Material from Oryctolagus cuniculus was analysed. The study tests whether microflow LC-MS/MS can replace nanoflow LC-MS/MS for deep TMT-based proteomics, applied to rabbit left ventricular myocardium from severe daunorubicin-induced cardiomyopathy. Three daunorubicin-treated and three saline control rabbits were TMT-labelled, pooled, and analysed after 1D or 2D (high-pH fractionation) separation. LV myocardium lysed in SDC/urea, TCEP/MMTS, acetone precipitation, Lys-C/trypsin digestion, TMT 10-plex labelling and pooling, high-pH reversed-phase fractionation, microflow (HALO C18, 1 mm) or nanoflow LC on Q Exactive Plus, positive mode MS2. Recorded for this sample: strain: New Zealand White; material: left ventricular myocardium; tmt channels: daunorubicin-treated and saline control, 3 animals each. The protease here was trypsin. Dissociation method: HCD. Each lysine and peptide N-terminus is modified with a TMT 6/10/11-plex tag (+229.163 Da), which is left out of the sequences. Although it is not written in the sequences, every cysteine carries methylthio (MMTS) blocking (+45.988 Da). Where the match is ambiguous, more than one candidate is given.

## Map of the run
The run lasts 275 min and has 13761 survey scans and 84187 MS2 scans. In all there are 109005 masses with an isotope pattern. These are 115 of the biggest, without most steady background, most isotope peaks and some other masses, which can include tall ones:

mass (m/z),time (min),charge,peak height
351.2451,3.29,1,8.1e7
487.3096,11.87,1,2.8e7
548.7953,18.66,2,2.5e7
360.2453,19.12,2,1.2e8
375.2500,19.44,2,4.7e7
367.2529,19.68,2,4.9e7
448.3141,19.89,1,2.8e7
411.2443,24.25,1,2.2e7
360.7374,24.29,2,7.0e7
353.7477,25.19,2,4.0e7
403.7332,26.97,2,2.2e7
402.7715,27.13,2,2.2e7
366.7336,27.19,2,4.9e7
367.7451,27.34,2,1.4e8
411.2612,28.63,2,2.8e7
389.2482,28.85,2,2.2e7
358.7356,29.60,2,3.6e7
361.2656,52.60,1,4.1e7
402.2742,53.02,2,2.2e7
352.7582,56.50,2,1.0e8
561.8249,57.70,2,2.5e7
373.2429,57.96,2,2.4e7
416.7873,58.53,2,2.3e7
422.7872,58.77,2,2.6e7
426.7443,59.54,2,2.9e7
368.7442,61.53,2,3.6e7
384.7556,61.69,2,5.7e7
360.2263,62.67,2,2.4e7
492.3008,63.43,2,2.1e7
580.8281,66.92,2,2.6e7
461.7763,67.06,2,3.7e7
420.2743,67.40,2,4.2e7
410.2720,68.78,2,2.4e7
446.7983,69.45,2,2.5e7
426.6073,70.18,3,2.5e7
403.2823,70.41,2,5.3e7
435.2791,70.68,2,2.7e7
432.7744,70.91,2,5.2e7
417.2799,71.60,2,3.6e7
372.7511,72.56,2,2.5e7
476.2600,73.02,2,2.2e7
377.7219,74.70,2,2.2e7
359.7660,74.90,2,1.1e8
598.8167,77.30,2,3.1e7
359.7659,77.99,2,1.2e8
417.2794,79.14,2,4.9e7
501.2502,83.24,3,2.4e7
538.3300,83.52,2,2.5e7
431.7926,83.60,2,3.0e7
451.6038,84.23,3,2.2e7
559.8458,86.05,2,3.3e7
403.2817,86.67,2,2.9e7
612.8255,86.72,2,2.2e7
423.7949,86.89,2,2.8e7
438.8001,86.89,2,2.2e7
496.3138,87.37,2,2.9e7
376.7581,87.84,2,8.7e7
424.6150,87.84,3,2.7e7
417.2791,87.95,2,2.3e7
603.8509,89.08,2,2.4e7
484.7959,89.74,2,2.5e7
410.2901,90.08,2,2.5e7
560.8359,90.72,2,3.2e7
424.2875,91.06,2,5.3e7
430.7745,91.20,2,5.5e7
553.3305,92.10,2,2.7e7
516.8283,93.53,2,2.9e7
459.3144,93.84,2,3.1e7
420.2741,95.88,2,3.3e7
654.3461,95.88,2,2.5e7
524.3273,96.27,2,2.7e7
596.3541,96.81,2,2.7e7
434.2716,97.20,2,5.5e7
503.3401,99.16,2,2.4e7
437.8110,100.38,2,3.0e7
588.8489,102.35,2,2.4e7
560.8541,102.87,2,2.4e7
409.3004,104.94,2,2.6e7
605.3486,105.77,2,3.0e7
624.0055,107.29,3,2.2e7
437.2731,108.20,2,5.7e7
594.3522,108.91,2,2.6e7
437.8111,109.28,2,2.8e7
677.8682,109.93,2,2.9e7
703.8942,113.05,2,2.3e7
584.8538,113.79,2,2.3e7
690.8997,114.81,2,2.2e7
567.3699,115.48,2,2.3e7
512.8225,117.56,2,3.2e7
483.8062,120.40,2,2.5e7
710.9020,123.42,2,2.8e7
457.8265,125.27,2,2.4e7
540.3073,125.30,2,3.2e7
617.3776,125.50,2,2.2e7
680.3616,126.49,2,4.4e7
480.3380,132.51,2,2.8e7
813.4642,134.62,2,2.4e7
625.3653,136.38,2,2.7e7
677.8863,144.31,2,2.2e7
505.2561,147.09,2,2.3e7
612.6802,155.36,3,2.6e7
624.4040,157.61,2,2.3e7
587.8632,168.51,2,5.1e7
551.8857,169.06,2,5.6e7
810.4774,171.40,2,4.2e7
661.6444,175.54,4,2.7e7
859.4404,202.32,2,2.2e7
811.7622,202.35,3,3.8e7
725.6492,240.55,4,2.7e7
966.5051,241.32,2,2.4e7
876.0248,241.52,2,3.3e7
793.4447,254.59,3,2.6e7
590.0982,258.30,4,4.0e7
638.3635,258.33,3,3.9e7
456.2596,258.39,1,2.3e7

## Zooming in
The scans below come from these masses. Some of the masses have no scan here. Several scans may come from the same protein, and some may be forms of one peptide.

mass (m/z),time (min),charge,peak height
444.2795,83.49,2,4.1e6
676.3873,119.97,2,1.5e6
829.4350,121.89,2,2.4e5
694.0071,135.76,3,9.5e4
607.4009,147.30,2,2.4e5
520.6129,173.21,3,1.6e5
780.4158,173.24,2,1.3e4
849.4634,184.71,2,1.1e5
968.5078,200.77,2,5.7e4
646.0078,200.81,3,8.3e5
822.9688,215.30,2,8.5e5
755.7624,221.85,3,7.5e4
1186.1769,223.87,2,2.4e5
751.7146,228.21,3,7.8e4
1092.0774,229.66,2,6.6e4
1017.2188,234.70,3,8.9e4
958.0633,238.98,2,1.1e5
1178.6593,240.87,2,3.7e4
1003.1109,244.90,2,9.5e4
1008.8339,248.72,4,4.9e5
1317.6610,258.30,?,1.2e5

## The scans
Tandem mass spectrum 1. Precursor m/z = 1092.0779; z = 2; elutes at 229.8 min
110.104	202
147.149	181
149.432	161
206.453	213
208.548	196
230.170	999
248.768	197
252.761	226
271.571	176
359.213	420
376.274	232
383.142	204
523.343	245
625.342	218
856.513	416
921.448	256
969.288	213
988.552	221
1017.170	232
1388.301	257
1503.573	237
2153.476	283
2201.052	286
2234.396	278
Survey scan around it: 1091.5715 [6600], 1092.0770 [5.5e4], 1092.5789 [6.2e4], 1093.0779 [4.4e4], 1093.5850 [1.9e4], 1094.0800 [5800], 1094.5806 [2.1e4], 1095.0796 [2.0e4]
What each peak is: 376.274 is y1, 523.343 is y2, 856.513 is y5, 359.213 is b1, 921.448 is b6, 230.170 is intact tag
Leading candidate: ETQGFESATFLGYFK
Chance of being right: 90%
Protein: Gelsolin (GSN, A0A5F9C0T5)

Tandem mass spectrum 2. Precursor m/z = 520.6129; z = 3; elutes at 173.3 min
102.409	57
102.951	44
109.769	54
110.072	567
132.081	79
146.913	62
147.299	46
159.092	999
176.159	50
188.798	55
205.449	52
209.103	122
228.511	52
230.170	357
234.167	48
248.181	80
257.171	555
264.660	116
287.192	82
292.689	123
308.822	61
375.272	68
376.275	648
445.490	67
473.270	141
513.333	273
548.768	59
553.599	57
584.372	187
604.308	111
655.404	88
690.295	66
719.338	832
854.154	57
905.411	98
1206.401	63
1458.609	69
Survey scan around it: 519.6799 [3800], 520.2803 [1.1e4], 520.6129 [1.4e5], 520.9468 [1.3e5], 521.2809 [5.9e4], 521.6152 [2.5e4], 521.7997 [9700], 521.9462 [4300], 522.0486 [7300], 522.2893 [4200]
What each peak is: 376.275 is y1, 513.333 is y2, 257.171 is y2^2, 584.372 is y3, 292.689 is y3^2, 655.404 is y4, 287.192 is b1, 473.270 is b2, 604.308 is b3, 719.338 is b4, 905.411 is b5, 209.103 is internal AH, 110.072 is Imm-H, 159.092 is Imm-W, 230.170 is intact tag
Leading candidate: GWMDWAAHK
Chance of being right: 99%
Protein: Protein NDRG2 (NDRG2, A0A5F9CRD1)

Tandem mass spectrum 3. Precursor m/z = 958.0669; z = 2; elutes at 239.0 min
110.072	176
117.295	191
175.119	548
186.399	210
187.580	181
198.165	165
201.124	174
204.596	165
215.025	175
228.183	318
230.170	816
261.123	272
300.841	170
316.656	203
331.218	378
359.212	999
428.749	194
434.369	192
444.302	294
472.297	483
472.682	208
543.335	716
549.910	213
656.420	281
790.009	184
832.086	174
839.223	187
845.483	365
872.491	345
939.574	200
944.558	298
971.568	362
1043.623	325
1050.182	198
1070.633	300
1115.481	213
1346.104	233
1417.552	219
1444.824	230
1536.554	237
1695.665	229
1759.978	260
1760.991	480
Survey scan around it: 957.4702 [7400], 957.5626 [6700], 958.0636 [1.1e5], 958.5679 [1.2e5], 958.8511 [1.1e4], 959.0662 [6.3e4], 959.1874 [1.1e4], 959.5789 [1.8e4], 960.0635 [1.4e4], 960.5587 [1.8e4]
What each peak is: 175.119 is y1, 845.483 is y7, 944.558 is y8, 1043.623 is y9, 359.212 is b1, 472.297 is b2, 543.335 is b3, 656.420 is b4, 872.491 is b6, 971.568 is b7, 1070.633 is b8, 331.218 is a1, 444.302 is a2, 201.124 is internal IS, 261.123 is internal PY, 230.170 is intact tag
Leading candidate: EIAITDVVPYPISLR
Chance of being right: 90%
Protein: Heat shock 70 kDa protein 4 (HSPA4, G1SV05)

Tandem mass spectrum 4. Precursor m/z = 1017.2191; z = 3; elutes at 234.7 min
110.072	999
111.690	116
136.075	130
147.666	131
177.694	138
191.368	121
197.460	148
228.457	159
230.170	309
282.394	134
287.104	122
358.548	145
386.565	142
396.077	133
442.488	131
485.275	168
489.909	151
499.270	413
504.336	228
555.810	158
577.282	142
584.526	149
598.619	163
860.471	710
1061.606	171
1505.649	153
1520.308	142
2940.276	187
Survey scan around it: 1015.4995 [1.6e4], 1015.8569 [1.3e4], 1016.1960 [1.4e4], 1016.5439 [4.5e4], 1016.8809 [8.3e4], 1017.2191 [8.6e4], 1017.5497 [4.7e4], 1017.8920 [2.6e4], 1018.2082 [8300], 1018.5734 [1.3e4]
What each peak is: 504.336 is y2, 577.282 is b3, 860.471 is b6, 499.270 is b7^2, 555.810 is b8^2, 110.072 is Imm-H, 230.170 is intact tag
Leading candidate: SEMILGHLFSQEELSGNSELIQK isolated at M+2
Chance of being right: 60%
Lower-ranked matches: none of these, 40%
Protein: Protein NDRG2 (NDRG2, A0A5F9CRD1), if the peptide is right

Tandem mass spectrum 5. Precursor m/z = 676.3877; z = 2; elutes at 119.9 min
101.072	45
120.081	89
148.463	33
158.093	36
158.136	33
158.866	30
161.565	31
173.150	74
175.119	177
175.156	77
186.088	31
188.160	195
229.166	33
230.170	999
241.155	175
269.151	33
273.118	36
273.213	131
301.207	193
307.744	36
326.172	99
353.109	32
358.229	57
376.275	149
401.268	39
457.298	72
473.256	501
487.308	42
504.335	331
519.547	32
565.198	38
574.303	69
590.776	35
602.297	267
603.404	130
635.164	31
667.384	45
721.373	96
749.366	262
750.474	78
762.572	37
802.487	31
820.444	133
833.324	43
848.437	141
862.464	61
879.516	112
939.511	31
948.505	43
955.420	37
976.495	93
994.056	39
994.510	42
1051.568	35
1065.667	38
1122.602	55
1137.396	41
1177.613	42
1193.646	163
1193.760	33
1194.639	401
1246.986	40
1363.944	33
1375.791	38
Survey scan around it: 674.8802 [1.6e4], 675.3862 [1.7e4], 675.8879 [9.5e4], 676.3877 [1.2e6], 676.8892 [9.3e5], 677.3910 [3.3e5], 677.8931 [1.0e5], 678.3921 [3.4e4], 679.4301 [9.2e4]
What each peak is: 376.275 is y1, 504.335 is y2, 603.404 is y3, 750.474 is y4, 879.516 is y5, 1051.568 is y7, 301.207 is b1, 358.229 is b2, 473.256 is b3, 602.297 is b4, 749.366 is b5, 848.437 is b6, 976.495 is b7, 487.308 is y2-NH3, 273.213 is a1, 574.303 is a4, 721.373 is a5, 820.444 is a6, 948.505 is a7, 667.384 is parent-H2O^2, 101.072 is Imm-Q, 120.081 is Imm-F, 230.170 is intact tag
Leading candidate: AGDEFVQK
Chance of being right: 99%
Protein: Hydroxyacyl-coenzyme A dehydrogenase, mitochondrial (HADH, A0A5F9CYQ8)

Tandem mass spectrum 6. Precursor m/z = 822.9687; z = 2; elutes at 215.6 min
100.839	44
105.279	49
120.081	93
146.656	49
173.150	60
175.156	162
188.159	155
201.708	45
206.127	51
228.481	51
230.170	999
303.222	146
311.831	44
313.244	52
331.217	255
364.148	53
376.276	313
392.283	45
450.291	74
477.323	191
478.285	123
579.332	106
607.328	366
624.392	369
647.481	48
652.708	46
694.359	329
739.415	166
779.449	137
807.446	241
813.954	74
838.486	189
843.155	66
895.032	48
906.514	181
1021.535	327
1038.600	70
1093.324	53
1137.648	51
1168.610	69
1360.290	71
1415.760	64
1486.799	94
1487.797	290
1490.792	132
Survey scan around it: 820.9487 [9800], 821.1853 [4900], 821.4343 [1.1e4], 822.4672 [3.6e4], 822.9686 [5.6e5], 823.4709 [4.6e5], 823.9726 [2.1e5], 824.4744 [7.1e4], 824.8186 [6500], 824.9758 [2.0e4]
What each peak is: 376.276 is y1, 477.323 is y2, 624.392 is y3, 739.415 is y4, 838.486 is y5, 1038.600 is y7, 331.217 is b1, 478.285 is b2, 607.328 is b3, 694.359 is b4, 807.446 is b5, 906.514 is b6, 1021.535 is b7, 1168.610 is b8, 303.222 is a1, 450.291 is a2, 579.332 is a3, 779.449 is a5, 813.954 is parent-H2O^2, 364.148 is internal FES, 120.081 is Imm-F, 230.170 is intact tag
Leading candidate: TFESLVDFTK
Chance of being right: 99%
Protein: Hydroxyacyl-coenzyme A dehydrogenase, mitochondrial (HADH, A0A5F9CYQ8)

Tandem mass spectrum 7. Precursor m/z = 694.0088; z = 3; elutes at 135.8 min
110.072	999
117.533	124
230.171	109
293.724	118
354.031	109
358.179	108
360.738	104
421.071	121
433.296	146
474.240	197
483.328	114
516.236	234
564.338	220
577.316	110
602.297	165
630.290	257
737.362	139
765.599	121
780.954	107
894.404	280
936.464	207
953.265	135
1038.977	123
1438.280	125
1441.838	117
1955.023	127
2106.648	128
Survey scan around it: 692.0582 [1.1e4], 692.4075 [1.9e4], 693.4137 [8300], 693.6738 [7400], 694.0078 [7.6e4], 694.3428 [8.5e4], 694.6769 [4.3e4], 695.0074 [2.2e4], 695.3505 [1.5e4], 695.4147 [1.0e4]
What each peak is: 433.296 is y2, 564.338 is y3, 936.464 is y7, 474.240 is b2, 602.297 is b3, 894.404 is b5, 516.236 is b6^2, 630.290 is b8^2, 110.072 is Imm-H, 230.171 is intact tag
Leading candidate: EDQYEHLDAADMGK
Chance of being right: 99%
Protein: Heat shock 70 kDa protein 4 (HSPA4, G1SV05)

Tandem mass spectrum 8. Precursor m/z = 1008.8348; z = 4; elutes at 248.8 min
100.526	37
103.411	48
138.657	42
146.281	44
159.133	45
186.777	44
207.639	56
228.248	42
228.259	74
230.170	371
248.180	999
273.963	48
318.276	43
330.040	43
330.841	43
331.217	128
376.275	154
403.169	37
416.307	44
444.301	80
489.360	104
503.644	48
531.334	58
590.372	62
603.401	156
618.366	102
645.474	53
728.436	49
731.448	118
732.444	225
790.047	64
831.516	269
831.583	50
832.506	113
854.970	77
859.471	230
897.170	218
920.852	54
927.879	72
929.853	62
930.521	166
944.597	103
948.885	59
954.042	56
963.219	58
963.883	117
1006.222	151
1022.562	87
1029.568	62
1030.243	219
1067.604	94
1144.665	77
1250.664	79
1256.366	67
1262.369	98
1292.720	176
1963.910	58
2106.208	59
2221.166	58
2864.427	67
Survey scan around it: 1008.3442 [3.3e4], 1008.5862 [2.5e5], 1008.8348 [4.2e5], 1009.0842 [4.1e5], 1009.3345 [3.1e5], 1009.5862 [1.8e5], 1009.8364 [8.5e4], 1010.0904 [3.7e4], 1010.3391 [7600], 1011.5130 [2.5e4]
What each peak is: 376.275 is y1, 331.217 is b1, 444.301 is b2, 531.334 is b3, 618.366 is b4, 731.448 is b5, 1250.664 is b10, 416.307 is a2, 590.372 is a4, 230.170 is intact tag
Leading candidate: TLSSITTTTDAASVVHSTDLVVEAIVENLKVK isolated at M+3
Chance of being right: 90%
Protein: Hydroxyacyl-coenzyme A dehydrogenase, mitochondrial (HADH, A0A5F9CYQ8)

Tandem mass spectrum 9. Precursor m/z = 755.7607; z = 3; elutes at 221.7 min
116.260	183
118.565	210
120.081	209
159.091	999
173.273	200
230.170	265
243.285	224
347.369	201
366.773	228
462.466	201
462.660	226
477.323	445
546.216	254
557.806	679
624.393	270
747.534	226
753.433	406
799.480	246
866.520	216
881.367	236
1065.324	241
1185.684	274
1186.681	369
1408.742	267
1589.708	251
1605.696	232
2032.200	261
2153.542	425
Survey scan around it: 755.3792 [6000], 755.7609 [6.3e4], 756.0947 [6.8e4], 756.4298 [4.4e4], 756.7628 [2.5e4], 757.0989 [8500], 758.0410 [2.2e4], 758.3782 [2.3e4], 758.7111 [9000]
What each peak is: 477.323 is y2, 624.393 is y3, 753.433 is y4, 866.520 is y5, 557.806 is b8^2, 120.081 is Imm-F, 159.091 is Imm-W, 230.170 is intact tag
Leading candidate: RIEGLDSNVWIEFTK
Chance of being right: 90%
Protein: Kynurenine--oxoglutarate transaminase 3 (KYAT3, A0A5F9CC31)

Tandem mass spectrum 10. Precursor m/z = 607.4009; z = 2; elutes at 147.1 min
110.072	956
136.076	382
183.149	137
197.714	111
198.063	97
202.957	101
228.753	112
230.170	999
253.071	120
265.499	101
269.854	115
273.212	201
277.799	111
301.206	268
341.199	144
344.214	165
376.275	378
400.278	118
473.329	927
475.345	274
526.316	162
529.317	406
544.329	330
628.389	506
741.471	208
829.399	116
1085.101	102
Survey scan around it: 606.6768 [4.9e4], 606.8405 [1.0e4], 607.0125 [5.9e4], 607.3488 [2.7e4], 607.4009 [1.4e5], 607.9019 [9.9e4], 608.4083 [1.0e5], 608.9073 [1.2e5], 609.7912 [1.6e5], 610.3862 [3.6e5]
What each peak is: 376.275 is y1, 473.329 is y2, 301.206 is b1, 400.278 is b2, 529.317 is b3, 628.389 is b4, 741.471 is b5, 273.212 is a1, 230.170 is intact tag
Leading candidate: AVEVIPK
Chance of being right: 99%
Protein: Gelsolin (GSN, A0A5F9C0T5)

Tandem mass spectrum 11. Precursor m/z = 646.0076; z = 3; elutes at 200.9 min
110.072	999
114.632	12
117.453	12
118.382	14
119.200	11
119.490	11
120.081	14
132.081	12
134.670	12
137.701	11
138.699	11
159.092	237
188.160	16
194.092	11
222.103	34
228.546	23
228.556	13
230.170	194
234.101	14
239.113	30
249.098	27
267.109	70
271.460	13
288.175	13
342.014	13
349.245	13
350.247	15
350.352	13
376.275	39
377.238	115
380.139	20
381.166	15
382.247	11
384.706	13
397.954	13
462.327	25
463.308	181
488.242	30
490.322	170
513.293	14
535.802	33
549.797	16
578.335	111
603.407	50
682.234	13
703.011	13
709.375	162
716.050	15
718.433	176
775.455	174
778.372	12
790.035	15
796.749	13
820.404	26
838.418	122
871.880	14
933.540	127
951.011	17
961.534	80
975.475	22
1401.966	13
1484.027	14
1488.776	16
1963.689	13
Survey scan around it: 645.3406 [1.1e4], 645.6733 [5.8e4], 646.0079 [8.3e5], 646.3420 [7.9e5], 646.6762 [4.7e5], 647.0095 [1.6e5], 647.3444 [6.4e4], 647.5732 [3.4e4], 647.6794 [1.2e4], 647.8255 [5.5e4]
What each peak is: 376.275 is y1, 463.308 is y2, 578.335 is y3, 709.375 is y4, 838.418 is y5, 975.475 is y6, 488.242 is y6^2, 377.238 is b1, 490.322 is b2, 603.407 is b3, 718.433 is b4, 775.455 is b5, 961.534 is b6, 549.797 is b7^2, 820.404 is y5-H2O, 349.245 is a1, 462.327 is a2, 933.540 is a6, 239.113 is internal HE-CO, 249.098 is internal HE-H2O, 267.109 is internal HE, 381.166 is internal GWH, 110.072 is Imm-H, 120.081 is Imm-F, 159.092 is Imm-W, 230.170 is intact tag
Leading candidate: FIIDGWHEMDSK
Chance of being right: 99%
Protein: Hydroxyacyl-coenzyme A dehydrogenase, mitochondrial (HADH, A0A5F9CYQ8)

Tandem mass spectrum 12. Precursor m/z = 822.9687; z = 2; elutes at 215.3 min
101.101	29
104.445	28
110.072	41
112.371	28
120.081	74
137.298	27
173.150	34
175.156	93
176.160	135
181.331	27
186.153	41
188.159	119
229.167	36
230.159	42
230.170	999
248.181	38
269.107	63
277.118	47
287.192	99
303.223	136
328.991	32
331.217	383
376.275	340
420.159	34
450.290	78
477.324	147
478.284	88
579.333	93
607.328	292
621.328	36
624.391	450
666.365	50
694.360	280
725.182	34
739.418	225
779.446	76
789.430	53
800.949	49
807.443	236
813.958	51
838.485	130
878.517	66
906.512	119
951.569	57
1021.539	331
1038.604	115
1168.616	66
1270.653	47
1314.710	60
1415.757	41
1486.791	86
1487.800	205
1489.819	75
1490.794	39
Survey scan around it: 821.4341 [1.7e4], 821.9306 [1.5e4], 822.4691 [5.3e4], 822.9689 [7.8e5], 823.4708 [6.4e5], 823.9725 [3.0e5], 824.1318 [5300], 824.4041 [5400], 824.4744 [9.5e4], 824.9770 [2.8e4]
The same precursor as scan 6 and at about the same time. Recurring here: scan 6's b7, b8, y1, y2, y3, y4, y5 and y7.
What each peak is: 376.275 is y1, 477.324 is y2, 624.391 is y3, 739.418 is y4, 838.485 is y5, 951.569 is y6, 1038.604 is y7, 1314.710 is y9, 331.217 is b1, 478.284 is b2, 607.328 is b3, 694.360 is b4, 807.443 is b5, 906.512 is b6, 1021.539 is b7, 1168.616 is b8, 789.430 is b5-H2O, 303.223 is a1, 450.290 is a2, 579.333 is a3, 666.365 is a4, 779.446 is a5, 878.517 is a6, 813.958 is parent-H2O^2, 277.118 is internal FE, 120.081 is Imm-F, 230.170 is intact tag
Leading candidate: TFESLVDFTK
Chance of being right: 99%
Protein: Hydroxyacyl-coenzyme A dehydrogenase, mitochondrial (HADH, A0A5F9CYQ8)

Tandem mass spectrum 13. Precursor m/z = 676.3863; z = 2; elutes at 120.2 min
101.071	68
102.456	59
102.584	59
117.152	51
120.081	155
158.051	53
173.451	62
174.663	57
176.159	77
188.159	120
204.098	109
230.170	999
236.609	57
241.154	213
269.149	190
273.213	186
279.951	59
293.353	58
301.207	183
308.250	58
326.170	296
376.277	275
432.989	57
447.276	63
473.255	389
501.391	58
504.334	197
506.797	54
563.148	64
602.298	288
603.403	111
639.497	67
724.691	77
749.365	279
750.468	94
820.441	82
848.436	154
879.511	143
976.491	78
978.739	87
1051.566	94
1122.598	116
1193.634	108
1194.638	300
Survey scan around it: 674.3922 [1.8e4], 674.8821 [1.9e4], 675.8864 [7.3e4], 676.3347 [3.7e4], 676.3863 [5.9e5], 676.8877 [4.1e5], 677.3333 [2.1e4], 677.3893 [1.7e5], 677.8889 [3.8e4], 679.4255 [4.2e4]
Same precursor as scan 5 and at about the same time. Recurring here: scan 5's b6, b7, y1, y2, y3, y4, y5 and y7.
What each peak is: 376.277 is y1, 504.334 is y2, 603.403 is y3, 750.468 is y4, 879.511 is y5, 1051.566 is y7, 301.207 is b1, 473.255 is b3, 602.298 is b4, 749.365 is b5, 848.436 is b6, 976.491 is b7, 273.213 is a1, 820.441 is a6, 101.071 is Imm-Q, 120.081 is Imm-F, 230.170 is intact tag
Leading candidate: AGDEFVQK
Chance of being right: 99%
Protein: Hydroxyacyl-coenzyme A dehydrogenase, mitochondrial (HADH, A0A5F9CYQ8)

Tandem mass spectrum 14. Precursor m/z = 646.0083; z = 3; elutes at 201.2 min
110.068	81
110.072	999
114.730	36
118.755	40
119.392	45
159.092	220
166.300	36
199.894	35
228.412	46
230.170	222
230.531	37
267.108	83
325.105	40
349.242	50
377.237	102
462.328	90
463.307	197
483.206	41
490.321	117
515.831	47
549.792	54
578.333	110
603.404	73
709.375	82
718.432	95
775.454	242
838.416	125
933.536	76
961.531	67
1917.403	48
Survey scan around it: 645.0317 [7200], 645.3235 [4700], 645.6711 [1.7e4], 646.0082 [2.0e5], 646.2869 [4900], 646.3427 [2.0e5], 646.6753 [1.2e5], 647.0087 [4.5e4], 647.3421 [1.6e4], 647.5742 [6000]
Same precursor as scan 11 and at about the same time. Recurring here: that scan's b3, b4, b5, b6, y2, y3, y4 and y5.
What each peak is: 463.307 is y2, 578.333 is y3, 709.375 is y4, 838.416 is y5, 377.237 is b1, 490.321 is b2, 603.404 is b3, 718.432 is b4, 775.454 is b5, 961.531 is b6, 349.242 is a1, 462.328 is a2, 933.536 is a6, 267.108 is internal HE, 110.072 is Imm-H, 159.092 is Imm-W, 230.170 is intact tag
Leading candidate: FIIDGWHEMDSK
Chance of being right: 99%
Protein: Hydroxyacyl-coenzyme A dehydrogenase, mitochondrial (HADH, A0A5F9CYQ8)

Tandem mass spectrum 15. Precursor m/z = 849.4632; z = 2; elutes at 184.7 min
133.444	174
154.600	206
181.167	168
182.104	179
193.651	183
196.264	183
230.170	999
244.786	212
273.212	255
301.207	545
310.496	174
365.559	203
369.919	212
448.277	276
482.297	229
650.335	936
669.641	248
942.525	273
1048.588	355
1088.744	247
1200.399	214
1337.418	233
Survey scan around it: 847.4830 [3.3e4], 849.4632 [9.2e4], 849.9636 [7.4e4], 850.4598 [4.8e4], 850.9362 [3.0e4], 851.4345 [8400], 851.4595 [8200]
What each peak is: 1048.588 is y7, 301.207 is b1, 448.277 is b2, 650.335 is b4, 273.212 is a1, 230.170 is intact tag
Leading candidate: AFSDPFVEAEK
Chance of being right: 65%
Lower-ranked matches: none of these, 35%
Protein: Heat shock 70 kDa protein 4 (HSPA4, G1SV05), if the peptide is right

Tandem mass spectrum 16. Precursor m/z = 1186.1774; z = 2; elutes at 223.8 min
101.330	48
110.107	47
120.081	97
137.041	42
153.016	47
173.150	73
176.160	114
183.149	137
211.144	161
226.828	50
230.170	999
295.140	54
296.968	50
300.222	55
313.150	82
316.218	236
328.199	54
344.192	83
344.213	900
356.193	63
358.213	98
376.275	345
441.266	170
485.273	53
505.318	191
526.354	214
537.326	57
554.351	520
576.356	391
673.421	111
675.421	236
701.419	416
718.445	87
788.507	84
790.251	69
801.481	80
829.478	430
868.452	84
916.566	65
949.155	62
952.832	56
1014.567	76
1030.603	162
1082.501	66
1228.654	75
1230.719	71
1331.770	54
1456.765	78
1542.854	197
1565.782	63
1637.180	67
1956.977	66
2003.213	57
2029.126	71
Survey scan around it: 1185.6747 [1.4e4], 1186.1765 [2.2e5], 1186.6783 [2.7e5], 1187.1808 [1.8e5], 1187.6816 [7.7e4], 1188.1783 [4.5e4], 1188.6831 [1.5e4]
What each peak is: 376.275 is y1, 505.318 is y2, 576.356 is y3, 675.421 is y4, 788.507 is y5, 916.566 is y6, 1030.603 is y7, 1230.719 is y9, 1542.854 is y12, 1014.567 is y16^2, 344.213 is b1, 441.266 is b2, 554.351 is b3, 701.419 is b4, 829.478 is b5, 1228.654 is b9, 537.326 is b3-NH3, 316.218 is a1, 526.354 is a3, 673.421 is a4, 801.481 is a5, 183.149 is internal PL-CO, 211.144 is internal PL, 295.140 is internal QPS-H2O, 313.150 is internal QPS, 356.193 is internal LNQ, 358.213 is internal PLF, 120.081 is Imm-F, 230.170 is intact tag
Leading candidate: NPLFQPSQSLNQLVAEK
Chance of being right: 99%
Protein: Hydroxyacyl-coenzyme A dehydrogenase, mitochondrial (HADH, A0A5F9CYQ8)

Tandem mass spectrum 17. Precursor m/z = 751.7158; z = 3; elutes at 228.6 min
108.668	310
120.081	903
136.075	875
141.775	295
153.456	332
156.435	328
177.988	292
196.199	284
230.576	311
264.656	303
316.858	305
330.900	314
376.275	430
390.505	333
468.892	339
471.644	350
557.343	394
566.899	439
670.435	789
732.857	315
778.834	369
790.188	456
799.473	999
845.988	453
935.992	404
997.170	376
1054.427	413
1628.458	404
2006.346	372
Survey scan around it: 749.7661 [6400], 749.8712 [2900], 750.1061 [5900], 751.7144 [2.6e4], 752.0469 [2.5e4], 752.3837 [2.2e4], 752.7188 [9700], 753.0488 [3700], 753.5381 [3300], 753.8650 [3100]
What each peak is: no assignments
Leading candidate: unidentified

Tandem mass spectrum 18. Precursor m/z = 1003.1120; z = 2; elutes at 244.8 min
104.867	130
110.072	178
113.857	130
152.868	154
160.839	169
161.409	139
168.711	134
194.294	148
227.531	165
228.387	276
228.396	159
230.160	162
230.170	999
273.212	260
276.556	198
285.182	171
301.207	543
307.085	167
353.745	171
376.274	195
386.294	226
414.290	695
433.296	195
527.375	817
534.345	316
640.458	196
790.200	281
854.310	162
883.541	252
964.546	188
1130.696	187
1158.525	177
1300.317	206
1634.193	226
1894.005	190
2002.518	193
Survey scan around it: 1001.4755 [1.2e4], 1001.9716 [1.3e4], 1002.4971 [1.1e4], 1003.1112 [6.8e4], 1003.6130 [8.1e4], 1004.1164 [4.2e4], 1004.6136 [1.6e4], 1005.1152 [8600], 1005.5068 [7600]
What each peak is: 376.274 is y1, 433.296 is y2, 534.345 is y3, 301.207 is b1, 414.290 is b2, 527.375 is b3, 640.458 is b4, 883.541 is b6, 273.212 is a1, 386.294 is a2, 230.170 is intact tag
Leading candidate: ALLLNELGGFTITGK
Chance of being right: 99%
Protein: Sodium/calcium exchanger 1 (SLC8A1, A0A5F9CIA3)

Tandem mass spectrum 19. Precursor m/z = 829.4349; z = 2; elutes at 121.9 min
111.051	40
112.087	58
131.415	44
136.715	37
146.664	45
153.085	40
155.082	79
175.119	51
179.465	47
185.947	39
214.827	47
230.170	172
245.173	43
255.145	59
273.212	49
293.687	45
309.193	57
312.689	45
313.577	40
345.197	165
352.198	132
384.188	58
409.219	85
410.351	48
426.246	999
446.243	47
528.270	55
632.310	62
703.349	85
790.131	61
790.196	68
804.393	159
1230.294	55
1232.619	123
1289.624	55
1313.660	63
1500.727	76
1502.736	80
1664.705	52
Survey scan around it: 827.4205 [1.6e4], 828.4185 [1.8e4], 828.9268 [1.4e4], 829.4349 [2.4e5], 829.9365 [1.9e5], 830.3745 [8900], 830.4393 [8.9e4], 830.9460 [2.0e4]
What each peak is: 175.119 is y1, 426.246 is y4, 1313.660 is y13, 345.197 is b1, 446.243 is b2, 632.310 is b4, 703.349 is b5, 804.393 is b6, 1232.619 is b10, 255.145 is y2-NH3, 352.198 is y3-NH3, 409.219 is y4-NH3, 155.082 is internal GP, 112.087 is Imm-R-NH3, 230.170 is intact tag
Leading candidate: DTGEATLTVDGPPR
Chance of being right: 99%
Protein: Basigin (BSG, Q28740)

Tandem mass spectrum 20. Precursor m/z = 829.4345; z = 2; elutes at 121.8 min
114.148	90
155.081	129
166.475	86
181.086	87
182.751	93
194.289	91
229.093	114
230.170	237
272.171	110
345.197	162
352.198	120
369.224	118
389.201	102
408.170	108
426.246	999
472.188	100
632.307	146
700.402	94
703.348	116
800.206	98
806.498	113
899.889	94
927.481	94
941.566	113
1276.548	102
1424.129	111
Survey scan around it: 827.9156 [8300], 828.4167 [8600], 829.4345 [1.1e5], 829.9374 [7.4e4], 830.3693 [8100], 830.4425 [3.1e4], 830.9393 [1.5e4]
Same precursor as scan 19 and at about the same time. Recurring here: scan 19's b1, b4, b5 and y4.
What each peak is: 272.171 is y2, 369.224 is y3, 426.246 is y4, 345.197 is b1, 632.307 is b4, 703.348 is b5, 352.198 is y3-NH3, 155.081 is internal GP, 230.170 is intact tag
Leading candidate: DTGEATLTVDGPPR
Chance of being right: 90%
Protein: Basigin (BSG, Q28740)

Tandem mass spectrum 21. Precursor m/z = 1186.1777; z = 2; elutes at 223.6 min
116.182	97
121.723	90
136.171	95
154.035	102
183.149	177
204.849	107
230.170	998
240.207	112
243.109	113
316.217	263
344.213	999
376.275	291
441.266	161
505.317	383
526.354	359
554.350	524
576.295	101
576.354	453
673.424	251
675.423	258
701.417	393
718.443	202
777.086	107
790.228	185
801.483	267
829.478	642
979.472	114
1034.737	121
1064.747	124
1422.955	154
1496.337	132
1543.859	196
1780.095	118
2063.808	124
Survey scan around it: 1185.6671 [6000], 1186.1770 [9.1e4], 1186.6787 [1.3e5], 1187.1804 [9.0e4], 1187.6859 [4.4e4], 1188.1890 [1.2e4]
The same precursor as scan 16 and at about the same time. Recurring here: scan 16's b2, b3, b4, b5, y1, y2, y3 and y4.
What each peak is: 376.275 is y1, 505.317 is y2, 576.354 is y3, 675.423 is y4, 344.213 is b1, 441.266 is b2, 554.350 is b3, 701.417 is b4, 829.478 is b5, 316.217 is a1, 526.354 is a3, 673.424 is a4, 801.483 is a5, 243.109 is internal NQ, 230.170 is intact tag
Leading candidate: NPLFQPSQSLNQLVAEK
Chance of being right: 99%
Protein: Hydroxyacyl-coenzyme A dehydrogenase, mitochondrial (HADH, A0A5F9CYQ8)

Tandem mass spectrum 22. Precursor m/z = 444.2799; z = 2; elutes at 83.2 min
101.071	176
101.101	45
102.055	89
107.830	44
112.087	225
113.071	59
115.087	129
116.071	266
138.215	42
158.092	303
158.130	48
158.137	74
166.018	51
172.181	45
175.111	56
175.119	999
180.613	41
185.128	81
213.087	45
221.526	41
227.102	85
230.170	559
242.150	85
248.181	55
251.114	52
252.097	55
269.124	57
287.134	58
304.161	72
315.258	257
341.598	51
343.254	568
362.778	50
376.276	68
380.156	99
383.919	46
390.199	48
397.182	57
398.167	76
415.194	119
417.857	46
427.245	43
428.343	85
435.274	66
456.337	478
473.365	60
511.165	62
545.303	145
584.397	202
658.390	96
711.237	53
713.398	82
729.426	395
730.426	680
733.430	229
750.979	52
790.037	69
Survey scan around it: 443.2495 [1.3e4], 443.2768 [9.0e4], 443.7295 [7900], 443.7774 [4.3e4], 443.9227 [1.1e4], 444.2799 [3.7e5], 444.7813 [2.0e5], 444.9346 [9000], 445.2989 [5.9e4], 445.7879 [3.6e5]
What each peak is: no assignments
Leading candidate: no peptide assigned

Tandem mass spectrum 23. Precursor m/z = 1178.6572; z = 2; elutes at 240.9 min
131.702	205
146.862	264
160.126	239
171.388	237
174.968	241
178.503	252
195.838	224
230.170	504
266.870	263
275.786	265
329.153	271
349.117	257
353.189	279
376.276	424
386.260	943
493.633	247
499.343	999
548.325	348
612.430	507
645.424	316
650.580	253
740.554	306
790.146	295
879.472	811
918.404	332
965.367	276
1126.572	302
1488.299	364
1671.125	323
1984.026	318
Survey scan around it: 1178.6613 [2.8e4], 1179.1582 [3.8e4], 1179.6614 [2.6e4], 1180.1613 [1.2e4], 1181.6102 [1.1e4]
What each peak is: 376.276 is y1, 548.325 is y3, 879.472 is y6, 386.260 is b2, 499.343 is b3, 612.430 is b4, 230.170 is intact tag
Leading candidate: GVILPIWEPQDPSFGDK
Chance of being right: 90%
Protein: Sodium/calcium exchanger 1 (SLC8A1, A0A5F9CIA3)

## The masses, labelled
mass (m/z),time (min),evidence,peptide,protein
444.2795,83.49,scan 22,not assigned,-
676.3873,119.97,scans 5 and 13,AGDEFVQK,HADH
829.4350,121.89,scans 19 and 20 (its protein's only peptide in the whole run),DTGEATLTVDGPPR,BSG (rests on one peptide)
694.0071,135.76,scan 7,EDQYEHLDAADMGK,HSPA4
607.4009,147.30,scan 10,AVEVIPK,GSN
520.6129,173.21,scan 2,GWMDWAAHK,NDRG2
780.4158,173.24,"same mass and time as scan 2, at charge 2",GWMDWAAHK,NDRG2
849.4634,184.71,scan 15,AFSDPFVEAEK (uncertain),"HSPA4, if the peptide is right"
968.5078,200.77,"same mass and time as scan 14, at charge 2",FIIDGWHEMDSK,HADH
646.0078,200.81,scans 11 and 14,FIIDGWHEMDSK,HADH
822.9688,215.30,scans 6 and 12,TFESLVDFTK,HADH
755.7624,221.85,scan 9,RIEGLDSNVWIEFTK,KYAT3
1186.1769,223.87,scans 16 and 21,NPLFQPSQSLNQLVAEK,HADH
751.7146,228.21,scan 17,not assigned,-
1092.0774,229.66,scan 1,ETQGFESATFLGYFK,GSN
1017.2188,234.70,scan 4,SEMILGHLFSQEELSGNSELIQK isolated at M+2 (uncertain),"NDRG2, if the peptide is right"
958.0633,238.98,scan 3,EIAITDVVPYPISLR,HSPA4
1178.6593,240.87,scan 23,GVILPIWEPQDPSFGDK,SLC8A1
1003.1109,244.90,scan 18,ALLLNELGGFTITGK,SLC8A1
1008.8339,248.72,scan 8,TLSSITTTTDAASVVHSTDLVVEAIVENLKVK isolated at M+3,HADH
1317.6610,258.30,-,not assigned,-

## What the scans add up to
- Scans 1 and 10: 2 peptides of Gelsolin (GSN, A0A5F9C0T5). These scans cover residues 143-157 and 560-566 of its 764 residues.
- Scans 3 and 7: 2 peptides of Heat shock 70 kDa protein 4 (HSPA4, G1SV05). These scans cover residues 388-402 and 717-730 of its 837 residues. Scan 15 may belong here too.
- Scans 5, 6, 8, 11, 12, 13, 14, 16 and 21: 5 peptides of Hydroxyacyl-coenzyme A dehydrogenase, mitochondrial (HADH, A0A5F9CYQ8). These scans cover residues 184-223, 289-298 and 368-396 of its 410 residues.
- Scans 18 and 23: 2 peptides of Sodium/calcium exchanger 1 (SLC8A1, A0A5F9CIA3). These scans cover residues 58-74 and 639-653 of its 973 residues.